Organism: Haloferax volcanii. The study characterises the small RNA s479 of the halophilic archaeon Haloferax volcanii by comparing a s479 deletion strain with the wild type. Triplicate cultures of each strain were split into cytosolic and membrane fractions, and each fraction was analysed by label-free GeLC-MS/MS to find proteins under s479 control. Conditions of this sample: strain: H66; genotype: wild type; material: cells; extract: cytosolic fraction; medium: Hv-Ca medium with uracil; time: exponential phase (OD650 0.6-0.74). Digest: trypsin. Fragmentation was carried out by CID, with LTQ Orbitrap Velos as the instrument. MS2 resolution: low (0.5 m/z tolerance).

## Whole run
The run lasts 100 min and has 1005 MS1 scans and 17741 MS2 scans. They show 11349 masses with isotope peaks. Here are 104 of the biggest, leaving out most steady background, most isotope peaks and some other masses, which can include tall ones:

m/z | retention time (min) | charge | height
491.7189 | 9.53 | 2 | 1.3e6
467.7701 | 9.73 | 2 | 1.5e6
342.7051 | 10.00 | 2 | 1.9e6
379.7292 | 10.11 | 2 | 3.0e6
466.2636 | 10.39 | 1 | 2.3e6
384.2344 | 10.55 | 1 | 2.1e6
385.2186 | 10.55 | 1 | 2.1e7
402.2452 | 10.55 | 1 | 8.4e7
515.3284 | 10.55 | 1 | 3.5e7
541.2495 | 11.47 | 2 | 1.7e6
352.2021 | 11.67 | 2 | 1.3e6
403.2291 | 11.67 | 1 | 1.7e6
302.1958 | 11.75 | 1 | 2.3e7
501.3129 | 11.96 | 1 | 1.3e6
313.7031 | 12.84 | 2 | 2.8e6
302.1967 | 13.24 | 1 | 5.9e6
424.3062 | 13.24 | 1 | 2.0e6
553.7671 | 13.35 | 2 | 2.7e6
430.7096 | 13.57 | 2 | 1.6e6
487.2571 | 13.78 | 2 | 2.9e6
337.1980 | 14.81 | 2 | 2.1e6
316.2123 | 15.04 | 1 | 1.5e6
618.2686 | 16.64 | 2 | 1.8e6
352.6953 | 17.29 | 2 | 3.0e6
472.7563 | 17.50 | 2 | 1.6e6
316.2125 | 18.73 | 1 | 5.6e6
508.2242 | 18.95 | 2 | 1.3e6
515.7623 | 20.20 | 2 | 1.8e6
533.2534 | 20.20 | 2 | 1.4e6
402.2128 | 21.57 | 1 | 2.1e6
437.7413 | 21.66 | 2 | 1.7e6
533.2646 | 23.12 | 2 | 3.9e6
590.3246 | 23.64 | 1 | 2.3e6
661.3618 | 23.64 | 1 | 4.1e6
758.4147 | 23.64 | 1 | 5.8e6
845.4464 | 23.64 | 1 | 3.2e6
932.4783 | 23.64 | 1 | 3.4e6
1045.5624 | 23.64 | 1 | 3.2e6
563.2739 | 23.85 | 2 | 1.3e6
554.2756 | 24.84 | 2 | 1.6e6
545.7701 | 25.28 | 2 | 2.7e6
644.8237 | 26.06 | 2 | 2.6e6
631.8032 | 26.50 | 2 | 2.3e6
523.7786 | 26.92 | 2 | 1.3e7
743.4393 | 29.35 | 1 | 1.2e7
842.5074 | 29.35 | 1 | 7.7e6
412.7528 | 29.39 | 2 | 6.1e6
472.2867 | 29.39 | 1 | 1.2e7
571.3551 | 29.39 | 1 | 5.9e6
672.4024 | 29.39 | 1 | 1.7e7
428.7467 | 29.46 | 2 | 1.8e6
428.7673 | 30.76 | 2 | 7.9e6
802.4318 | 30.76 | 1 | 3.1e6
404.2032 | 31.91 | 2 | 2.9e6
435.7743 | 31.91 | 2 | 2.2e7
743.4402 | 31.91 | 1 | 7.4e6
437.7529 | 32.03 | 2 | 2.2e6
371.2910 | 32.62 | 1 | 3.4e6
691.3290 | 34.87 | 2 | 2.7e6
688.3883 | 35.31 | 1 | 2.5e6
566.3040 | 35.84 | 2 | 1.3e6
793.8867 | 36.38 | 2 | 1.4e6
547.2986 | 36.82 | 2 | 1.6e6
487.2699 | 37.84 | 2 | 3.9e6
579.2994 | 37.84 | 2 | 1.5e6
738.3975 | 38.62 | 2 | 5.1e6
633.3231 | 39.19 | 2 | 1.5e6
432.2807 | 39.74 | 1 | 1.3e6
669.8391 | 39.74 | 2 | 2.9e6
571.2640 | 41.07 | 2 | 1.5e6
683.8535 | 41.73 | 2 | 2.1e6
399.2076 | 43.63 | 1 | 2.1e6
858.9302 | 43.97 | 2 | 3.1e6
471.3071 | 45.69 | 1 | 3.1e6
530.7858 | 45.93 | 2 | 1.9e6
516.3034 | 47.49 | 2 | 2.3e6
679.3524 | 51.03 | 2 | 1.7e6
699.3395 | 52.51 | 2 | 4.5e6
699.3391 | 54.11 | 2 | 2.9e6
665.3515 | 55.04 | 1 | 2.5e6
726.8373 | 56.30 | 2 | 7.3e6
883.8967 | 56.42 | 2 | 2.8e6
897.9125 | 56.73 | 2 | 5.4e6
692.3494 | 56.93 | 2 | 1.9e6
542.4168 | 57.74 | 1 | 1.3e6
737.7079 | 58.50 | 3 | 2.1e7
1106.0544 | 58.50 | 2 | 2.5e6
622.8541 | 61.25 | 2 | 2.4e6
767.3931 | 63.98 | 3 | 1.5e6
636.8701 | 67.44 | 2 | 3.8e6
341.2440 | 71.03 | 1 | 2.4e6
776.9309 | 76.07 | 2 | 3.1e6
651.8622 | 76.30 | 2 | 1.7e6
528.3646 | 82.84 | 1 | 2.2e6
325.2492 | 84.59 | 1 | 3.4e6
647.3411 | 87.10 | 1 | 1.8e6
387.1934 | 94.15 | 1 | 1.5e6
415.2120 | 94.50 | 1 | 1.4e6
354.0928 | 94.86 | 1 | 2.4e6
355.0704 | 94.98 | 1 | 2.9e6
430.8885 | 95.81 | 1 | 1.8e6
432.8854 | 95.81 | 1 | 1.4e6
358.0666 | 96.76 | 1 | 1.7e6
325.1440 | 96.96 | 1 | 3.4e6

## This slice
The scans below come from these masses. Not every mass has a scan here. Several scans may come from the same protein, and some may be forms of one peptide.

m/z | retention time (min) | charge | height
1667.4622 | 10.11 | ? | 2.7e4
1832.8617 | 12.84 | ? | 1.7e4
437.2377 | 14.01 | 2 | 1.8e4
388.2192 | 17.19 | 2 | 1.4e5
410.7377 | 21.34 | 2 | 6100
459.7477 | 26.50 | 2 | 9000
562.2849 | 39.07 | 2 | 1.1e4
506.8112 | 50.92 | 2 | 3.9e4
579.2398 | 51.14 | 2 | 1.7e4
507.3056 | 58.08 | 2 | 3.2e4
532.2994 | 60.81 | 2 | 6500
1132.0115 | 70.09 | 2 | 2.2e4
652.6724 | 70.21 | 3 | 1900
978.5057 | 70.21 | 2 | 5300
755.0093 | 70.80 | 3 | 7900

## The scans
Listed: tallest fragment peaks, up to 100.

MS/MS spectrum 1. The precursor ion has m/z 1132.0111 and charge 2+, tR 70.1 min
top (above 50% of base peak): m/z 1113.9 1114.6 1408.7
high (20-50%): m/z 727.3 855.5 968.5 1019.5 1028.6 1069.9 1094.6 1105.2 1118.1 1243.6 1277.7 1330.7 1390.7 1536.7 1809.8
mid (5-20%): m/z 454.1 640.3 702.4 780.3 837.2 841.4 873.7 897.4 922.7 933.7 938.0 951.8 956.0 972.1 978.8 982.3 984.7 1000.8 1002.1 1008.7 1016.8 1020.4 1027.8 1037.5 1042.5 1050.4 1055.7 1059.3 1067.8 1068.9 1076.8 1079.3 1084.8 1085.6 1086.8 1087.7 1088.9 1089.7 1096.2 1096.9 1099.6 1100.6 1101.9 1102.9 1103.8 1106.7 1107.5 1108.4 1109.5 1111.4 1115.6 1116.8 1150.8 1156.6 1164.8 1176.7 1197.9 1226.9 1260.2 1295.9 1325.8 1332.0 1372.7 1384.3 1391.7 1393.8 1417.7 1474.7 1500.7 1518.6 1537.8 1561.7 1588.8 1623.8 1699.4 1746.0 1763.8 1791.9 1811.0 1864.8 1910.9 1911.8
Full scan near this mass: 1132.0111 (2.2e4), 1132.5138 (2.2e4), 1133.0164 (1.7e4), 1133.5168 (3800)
Assignment: VIWTSDSGSSSSTLQSWTYNG - confident
Source protein: Type IV pilin N-terminal domain-containing protein (JK351_09100, A0A8T5C1W6)
Peaks accounted for:
m/z 1408.7: b14
m/z 1536.7: b15
m/z 855.5: y7
m/z 1809.8: b17
m/z 1243.6: y11
m/z 968.5: y8
m/z 1390.7: b14-18
m/z 727.3: y6
m/z 1330.7: y12
m/z 1623.8: b16
m/z 1107.5: b11
m/z 1864.8: y18
m/z 1156.6: y10
m/z 1910.9: b18
m/z 1561.7: y15
m/z 1811.0: b17 13C
m/z 1391.7: b14-18 13C
m/z 1474.7: y14
m/z 1537.8: b15 13C
m/z 1763.8: y17
m/z 1791.9: b17-18
m/z 1108.4: b11 13C
m/z 1911.8: b18 13C
m/z 454.1: y4
m/z 1417.7: y13
m/z 640.3: y5
m/z 702.4: b6

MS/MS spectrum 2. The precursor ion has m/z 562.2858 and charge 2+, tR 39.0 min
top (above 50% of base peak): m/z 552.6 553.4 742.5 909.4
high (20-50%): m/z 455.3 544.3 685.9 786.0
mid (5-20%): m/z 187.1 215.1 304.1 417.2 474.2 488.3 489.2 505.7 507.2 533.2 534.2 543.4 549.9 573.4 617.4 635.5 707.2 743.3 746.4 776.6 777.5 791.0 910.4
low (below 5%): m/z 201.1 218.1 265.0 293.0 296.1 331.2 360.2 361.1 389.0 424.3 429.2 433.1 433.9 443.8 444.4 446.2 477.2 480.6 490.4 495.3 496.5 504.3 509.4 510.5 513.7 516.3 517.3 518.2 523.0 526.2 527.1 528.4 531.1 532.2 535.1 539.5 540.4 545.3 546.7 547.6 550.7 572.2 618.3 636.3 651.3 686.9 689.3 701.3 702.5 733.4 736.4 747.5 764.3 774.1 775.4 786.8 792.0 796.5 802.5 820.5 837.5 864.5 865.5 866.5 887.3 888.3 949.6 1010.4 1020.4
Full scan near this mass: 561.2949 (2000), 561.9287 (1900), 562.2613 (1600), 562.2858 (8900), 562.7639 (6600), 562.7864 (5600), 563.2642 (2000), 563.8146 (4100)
Assignment: LTYEEAIER - confident
Source protein: Aspartate--tRNA(Asp/Asn) ligase (aspS, D4GT09)
Peaks accounted for:
m/z 909.4: y7
m/z 455.3: y7^2+
m/z 746.4: y6
m/z 617.4: y5
m/z 488.3: y4
m/z 910.4: y7 13C
m/z 417.2: y3
m/z 215.1: b2
m/z 304.1: y2
m/z 507.2: b4
m/z 187.1: a2
m/z 360.2: b3-18
m/z 1010.4: y8
m/z 689.3: b6-18
m/z 747.5: y6 13C

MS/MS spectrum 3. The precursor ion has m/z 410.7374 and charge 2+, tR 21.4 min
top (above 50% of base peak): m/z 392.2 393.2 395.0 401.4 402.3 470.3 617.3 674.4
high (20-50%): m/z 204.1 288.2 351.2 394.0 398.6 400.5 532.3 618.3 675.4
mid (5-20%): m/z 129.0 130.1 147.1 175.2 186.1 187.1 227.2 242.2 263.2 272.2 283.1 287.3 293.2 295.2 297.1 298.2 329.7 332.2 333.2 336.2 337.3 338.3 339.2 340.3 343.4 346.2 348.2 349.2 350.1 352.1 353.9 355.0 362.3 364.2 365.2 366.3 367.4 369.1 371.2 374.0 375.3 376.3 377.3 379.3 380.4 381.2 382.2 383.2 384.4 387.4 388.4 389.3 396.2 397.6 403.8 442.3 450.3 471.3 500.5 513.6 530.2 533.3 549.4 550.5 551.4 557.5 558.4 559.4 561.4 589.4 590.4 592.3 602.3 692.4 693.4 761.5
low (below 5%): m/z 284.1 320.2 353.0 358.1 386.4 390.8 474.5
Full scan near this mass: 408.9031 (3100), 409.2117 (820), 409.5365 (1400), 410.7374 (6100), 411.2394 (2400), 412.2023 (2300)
Assignment: RDVVFGK - confident
Source protein: ABC transporter permease (FQA18_02550, A0A558GED5)
Peaks accounted for:
m/z 401.4: precursor-18^2+
m/z 617.3: b5
m/z 470.3: b4
m/z 674.4: b6
m/z 351.2: y3
m/z 204.1: y2
m/z 618.3: b5 13C
m/z 675.4: b6 13C
m/z 532.3: y5-17
m/z 129.0: a1 or y1-18
m/z 471.3: b4 13C
m/z 147.1: y1
m/z 186.1: y2-18
m/z 549.4: y5
m/z 352.1: y3 13C
m/z 533.3: y5-17 13C
m/z 371.2: b3
m/z 272.2: b2
m/z 450.3: y4

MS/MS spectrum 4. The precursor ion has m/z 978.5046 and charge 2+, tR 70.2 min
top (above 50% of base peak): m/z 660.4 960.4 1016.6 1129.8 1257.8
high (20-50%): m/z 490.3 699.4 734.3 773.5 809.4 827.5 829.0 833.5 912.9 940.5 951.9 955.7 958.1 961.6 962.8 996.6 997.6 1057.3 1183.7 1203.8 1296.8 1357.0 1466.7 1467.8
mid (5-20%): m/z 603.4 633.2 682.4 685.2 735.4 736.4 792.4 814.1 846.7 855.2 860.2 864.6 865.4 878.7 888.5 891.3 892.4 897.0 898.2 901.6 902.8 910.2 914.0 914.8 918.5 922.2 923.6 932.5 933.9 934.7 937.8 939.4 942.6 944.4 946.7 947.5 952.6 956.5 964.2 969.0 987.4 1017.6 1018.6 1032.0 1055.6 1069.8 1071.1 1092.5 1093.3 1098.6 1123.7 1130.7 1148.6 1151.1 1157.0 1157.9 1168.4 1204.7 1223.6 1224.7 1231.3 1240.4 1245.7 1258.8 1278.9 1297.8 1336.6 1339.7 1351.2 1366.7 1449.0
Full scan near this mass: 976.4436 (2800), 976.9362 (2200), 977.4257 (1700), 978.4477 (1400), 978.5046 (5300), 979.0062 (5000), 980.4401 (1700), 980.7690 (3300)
Assignment: DLGANEVQLDQIGIDVTR - confident
Source protein: Uridylate kinase (pyrH, A0A558GF61)
Peaks accounted for:
m/z 660.4: y6
m/z 1257.8: y11
m/z 1016.6: y9
m/z 1129.8: y10
m/z 1296.8: b12
m/z 940.5: b9
m/z 490.3: y4
m/z 1357.0: y12
m/z 1466.7: b14
m/z 827.5: b8
m/z 773.5: y7
m/z 1467.8: b14 13C
m/z 809.4: b8-18
m/z 699.4: b7
m/z 1183.7: b11
m/z 1258.8: y11 13C
m/z 603.4: y5
m/z 1130.7: y10 13C
m/z 1017.6: y9 13C
m/z 901.6: y8
m/z 1055.6: b10
m/z 1297.8: b12 13C
m/z 682.4: b7-17

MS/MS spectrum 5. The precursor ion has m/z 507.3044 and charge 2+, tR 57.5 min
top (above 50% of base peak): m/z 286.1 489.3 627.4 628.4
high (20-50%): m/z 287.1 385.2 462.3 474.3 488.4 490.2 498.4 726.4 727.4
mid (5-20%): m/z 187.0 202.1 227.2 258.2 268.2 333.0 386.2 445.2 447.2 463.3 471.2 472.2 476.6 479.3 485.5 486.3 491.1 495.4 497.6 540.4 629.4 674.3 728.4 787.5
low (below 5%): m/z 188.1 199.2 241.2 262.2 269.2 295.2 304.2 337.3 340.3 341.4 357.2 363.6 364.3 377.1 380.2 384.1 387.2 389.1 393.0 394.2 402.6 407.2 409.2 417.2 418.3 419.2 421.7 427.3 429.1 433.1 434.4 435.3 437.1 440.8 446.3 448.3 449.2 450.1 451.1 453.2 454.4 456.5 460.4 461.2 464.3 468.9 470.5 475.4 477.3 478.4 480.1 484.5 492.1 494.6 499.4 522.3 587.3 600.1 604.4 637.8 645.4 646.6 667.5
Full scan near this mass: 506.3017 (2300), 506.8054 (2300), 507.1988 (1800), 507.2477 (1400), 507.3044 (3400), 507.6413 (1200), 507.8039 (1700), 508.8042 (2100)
Assignment: LLLSLPN(deam)SR - fairly confident
Source protein: ABC transporter permease (FQA18_02550, A0A558GED5)
Peaks accounted for:
m/z 498.4: precursor-18^2+
m/z 474.3: y4
m/z 674.3: y6
m/z 787.5: y7
m/z 540.4: b5
m/z 227.2: b2
m/z 427.3: b4
m/z 522.3: b5-18
m/z 475.4: y4 13C
m/z 340.3: b3
m/z 587.3: y5
m/z 377.1: y3
m/z 262.2: y2
m/z 199.2: a2

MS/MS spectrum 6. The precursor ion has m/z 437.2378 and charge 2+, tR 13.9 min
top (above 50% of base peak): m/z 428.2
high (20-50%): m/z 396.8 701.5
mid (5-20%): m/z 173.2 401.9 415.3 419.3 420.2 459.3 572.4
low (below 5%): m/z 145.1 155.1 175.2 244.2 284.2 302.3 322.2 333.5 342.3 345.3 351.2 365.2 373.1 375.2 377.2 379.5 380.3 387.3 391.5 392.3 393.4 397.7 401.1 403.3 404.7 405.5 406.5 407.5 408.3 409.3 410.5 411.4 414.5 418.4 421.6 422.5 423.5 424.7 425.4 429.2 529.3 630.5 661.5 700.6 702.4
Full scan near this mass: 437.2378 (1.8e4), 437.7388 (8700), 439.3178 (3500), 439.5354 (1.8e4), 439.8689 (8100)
Assignment: ATEINTPK - confident
Source protein: Aspartate--tRNA(Asp/Asn) ligase (aspS, D4GT09)
Peaks accounted for:
m/z 428.2: precursor-18^2+
m/z 701.5: y6
m/z 572.4: y5
m/z 401.9: y7^2+
m/z 459.3: y4
m/z 173.2: b2
m/z 415.3: b4
m/z 284.2: b3-18
m/z 302.3: b3
m/z 351.2: y6^2+
m/z 345.3: y3
m/z 244.2: y2
m/z 702.4: y6 13C

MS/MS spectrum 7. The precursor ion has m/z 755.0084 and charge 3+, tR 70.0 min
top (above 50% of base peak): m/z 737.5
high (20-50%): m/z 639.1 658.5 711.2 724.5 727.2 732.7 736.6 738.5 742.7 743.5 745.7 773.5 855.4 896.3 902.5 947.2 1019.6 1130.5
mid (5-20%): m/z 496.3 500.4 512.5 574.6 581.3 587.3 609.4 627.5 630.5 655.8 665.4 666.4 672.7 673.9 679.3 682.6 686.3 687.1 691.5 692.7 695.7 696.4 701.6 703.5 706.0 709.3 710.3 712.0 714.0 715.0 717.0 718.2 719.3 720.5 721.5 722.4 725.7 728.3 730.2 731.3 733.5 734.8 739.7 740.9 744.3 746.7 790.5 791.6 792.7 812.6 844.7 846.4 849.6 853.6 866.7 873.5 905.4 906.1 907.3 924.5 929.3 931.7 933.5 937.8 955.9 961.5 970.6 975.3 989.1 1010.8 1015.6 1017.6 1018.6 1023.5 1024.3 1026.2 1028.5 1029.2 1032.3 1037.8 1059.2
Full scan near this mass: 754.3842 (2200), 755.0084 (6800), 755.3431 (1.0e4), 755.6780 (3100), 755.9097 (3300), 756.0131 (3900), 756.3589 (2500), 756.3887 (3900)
Assignment: VIWTSDSGSSSSTLQSWTYNG - fairly confident
Source protein: Type IV pilin N-terminal domain-containing protein (JK351_09100, A0A8T5C1W6)
Peaks accounted for:
m/z 727.2: y6
m/z 855.4: y7
m/z 812.6: b16^2+
m/z 587.3: b5
m/z 728.3: y6 13C
m/z 846.4: b8
m/z 933.5: b9
m/z 500.4: b4

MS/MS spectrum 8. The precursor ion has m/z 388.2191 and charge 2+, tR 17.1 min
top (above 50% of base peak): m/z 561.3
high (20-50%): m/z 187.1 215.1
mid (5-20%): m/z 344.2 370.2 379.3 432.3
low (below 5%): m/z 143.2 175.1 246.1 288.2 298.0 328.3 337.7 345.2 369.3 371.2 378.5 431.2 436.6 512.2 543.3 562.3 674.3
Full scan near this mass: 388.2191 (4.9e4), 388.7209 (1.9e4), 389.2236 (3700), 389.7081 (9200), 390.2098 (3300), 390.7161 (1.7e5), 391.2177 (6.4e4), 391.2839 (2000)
Assignment: TLESVAR - confident
Source protein: ABC transporter permease (FQA18_02550, A0A558GED5)
Peaks accounted for:
m/z 561.3: y5
m/z 187.1: a2
m/z 215.1: b2
m/z 432.3: y4
m/z 379.3: precursor-18^2+
m/z 344.2: b3
m/z 345.2: y3
m/z 246.1: y2
m/z 543.3: y5-18
m/z 175.1: y1
m/z 431.2: b4
m/z 562.3: y5 13C

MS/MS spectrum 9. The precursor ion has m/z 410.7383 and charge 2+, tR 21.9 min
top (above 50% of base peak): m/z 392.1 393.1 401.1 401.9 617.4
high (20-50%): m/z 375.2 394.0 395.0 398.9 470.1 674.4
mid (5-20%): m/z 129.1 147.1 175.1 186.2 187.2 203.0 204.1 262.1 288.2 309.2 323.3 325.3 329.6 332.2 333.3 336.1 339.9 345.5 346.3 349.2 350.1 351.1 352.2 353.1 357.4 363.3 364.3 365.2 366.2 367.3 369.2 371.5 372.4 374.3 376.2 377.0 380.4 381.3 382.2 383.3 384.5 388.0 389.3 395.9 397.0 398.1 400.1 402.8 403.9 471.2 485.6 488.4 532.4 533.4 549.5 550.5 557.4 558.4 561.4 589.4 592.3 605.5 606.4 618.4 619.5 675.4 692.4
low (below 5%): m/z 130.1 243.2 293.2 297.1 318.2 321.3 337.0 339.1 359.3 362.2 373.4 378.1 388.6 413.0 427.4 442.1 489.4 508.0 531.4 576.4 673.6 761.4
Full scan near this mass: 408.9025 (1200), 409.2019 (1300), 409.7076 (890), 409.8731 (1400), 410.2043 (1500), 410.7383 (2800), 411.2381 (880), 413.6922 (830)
The same precursor as scan 3 and at about the same time. Shared peaks include that scan's b3, b4, b5, b6, y1, y3 and y5.
Assignment: RDVVFGK - fairly confident
Source protein: ABC transporter permease (FQA18_02550, A0A558GED5)
Peaks accounted for:
m/z 401.9: precursor-18^2+
m/z 617.4: b5
m/z 674.4: b6
m/z 470.1: b4
m/z 351.1: y3
m/z 618.4: b5 13C
m/z 371.5: b3
m/z 129.1: a1 or y1-18
m/z 675.4: b6 13C
m/z 471.2: b4 13C
m/z 549.5: y5
m/z 147.1: y1

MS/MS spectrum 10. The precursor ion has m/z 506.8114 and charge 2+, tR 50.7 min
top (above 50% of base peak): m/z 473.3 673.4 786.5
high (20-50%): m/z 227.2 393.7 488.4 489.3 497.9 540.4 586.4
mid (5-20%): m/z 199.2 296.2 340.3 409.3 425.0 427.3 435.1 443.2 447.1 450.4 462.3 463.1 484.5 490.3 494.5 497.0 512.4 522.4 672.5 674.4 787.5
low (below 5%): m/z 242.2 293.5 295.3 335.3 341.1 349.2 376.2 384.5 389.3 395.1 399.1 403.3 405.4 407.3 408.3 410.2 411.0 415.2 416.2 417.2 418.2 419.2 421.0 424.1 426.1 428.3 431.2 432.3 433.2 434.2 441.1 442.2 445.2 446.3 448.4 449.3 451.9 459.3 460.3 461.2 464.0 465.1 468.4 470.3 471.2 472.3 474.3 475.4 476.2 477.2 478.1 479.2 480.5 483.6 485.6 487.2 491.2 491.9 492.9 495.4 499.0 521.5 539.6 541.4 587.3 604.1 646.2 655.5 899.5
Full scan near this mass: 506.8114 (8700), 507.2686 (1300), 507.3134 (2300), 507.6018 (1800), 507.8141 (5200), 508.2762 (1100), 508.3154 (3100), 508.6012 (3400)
Compared with scan 5, this peptide measures about 0.99 Da lighter. Recurring here: scan 5's b2, b3, b4 and b5.
Assignment: LLLSLPNSR - confident
Source protein: ABC transporter permease (FQA18_02550, A0A558GED5)
Peaks accounted for:
m/z 786.5: y7
m/z 473.3: y4
m/z 673.4: y6
m/z 497.9: precursor-18^2+
m/z 540.4: b5
m/z 227.2: b2
m/z 393.7: y7^2+
m/z 586.4: y5
m/z 427.3: b4
m/z 199.2: a2
m/z 340.3: b3
m/z 409.3: b4-18
m/z 522.4: b5-18
m/z 787.5: y7 13C
m/z 674.4: y6 13C
m/z 474.3: y4 13C
m/z 541.4: b5 13C
m/z 899.5: y8
m/z 376.2: y3
m/z 587.3: y5 13C
m/z 428.3: b4 13C
m/z 410.2: b4-18 13C

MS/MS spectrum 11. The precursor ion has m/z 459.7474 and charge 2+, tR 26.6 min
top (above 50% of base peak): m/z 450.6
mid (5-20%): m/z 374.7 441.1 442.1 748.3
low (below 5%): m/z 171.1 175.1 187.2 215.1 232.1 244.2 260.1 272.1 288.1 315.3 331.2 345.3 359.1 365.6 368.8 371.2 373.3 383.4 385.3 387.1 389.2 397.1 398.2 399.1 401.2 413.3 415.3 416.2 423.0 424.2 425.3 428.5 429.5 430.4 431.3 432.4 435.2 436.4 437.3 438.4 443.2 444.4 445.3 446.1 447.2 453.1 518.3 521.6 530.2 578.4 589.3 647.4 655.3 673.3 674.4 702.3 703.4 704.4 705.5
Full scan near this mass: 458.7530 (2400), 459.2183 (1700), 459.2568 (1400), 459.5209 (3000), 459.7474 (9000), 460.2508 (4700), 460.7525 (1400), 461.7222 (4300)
Assignment: GLTEETIR - confident
Source protein: FeS assembly protein SufB (C498_14438, A0A384L608)
Peaks accounted for:
m/z 450.6: precursor-18^2+
m/z 748.3: y6
m/z 374.7: y6^2+
m/z 647.4: y5
m/z 518.3: y4
m/z 244.2: a3
m/z 401.2: b4

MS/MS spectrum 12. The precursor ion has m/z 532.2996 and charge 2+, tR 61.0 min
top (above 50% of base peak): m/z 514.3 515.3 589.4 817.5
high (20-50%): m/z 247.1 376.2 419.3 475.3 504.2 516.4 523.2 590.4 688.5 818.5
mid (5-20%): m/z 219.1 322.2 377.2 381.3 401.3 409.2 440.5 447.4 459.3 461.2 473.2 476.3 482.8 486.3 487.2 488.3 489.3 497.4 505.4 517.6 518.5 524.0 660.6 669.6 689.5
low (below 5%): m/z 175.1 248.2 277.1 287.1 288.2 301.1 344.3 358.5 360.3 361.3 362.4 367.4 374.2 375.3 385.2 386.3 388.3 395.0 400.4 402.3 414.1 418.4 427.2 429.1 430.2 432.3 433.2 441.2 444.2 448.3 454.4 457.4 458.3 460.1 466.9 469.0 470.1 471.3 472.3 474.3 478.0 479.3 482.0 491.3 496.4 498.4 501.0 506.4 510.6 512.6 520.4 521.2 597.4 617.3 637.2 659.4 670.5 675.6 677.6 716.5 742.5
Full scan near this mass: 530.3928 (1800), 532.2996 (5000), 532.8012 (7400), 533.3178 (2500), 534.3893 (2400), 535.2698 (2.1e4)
Assignment: VFEVGPIFR - confident
Source protein: Aspartate--tRNA(Asp/Asn) ligase (aspS, D4GT09)
Peaks accounted for:
m/z 514.3: b5-18
m/z 817.5: y7
m/z 589.4: y5
m/z 688.5: y6
m/z 475.3: b4
m/z 818.5: y7 13C
m/z 523.2: precursor-18^2+
m/z 376.2: b3
m/z 247.1: b2
m/z 590.4: y5 13C
m/z 219.1: a2
m/z 689.5: y6 13C
m/z 482.8: y8^2+
m/z 377.2: b3 13C
m/z 476.3: b4 13C
m/z 322.2: y2
m/z 742.5: b7

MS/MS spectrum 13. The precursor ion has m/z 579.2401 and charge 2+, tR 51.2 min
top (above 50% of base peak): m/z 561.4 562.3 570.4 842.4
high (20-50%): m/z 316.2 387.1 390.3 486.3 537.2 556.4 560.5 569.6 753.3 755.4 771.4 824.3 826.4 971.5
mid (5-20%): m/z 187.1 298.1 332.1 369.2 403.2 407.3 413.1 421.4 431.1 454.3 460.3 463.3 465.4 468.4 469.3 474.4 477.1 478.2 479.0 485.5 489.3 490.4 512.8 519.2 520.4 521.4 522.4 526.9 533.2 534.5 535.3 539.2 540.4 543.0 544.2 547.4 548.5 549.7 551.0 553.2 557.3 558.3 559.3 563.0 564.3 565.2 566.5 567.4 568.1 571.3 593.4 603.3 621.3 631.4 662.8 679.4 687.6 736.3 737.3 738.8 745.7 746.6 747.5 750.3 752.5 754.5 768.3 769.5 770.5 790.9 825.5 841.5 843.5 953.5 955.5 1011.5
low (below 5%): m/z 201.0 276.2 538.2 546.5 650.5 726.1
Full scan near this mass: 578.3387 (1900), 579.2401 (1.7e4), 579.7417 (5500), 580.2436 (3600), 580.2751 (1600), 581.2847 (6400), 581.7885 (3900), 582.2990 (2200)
Assignment: no peptide assigned

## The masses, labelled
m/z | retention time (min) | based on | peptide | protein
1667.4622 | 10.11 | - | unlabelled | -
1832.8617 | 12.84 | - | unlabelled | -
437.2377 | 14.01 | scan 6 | ATEINTPK | aspS
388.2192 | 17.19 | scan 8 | TLESVAR | ABC transporter permease (A0A558GED5)
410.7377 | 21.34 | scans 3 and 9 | RDVVFGK | ABC transporter permease (A0A558GED5)
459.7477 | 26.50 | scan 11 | GLTEETIR | FeS assembly protein SufB (A0A384L608)
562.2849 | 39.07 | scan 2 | LTYEEAIER | aspS
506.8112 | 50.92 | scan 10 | LLLSLPNSR | ABC transporter permease (A0A558GED5)
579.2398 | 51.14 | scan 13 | unlabelled | -
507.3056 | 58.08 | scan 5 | LLLSLPN(deam)SR | ABC transporter permease (A0A558GED5)
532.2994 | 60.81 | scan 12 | VFEVGPIFR | aspS
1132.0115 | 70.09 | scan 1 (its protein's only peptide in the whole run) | VIWTSDSGSSSSTLQSWTYNG | Type IV pilin N-terminal domain-containing protein (A0A8T5C1W6) (rests on one peptide)
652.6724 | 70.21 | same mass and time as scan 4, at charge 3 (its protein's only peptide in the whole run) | DLGANEVQLDQIGIDVTR | pyrH (rests on one peptide)
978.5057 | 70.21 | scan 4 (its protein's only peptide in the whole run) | DLGANEVQLDQIGIDVTR | pyrH (rests on one peptide)
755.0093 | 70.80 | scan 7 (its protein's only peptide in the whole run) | VIWTSDSGSSSSTLQSWTYNG | Type IV pilin N-terminal domain-containing protein (A0A8T5C1W6) (rests on one peptide)

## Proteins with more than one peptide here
- Scans 2, 6 and 12: 3 peptides of Aspartate--tRNA(Asp/Asn) ligase (aspS, D4GT09). These scans cover residues 153-160, 203-211 and 281-289 of its 434 residues.
- Scans 3, 5, 8, 9 and 10: 3 peptides of ABC transporter permease (FQA18_02550, A0A558GED5). These scans cover residues 2-8 and 99-114 of its 307 residues.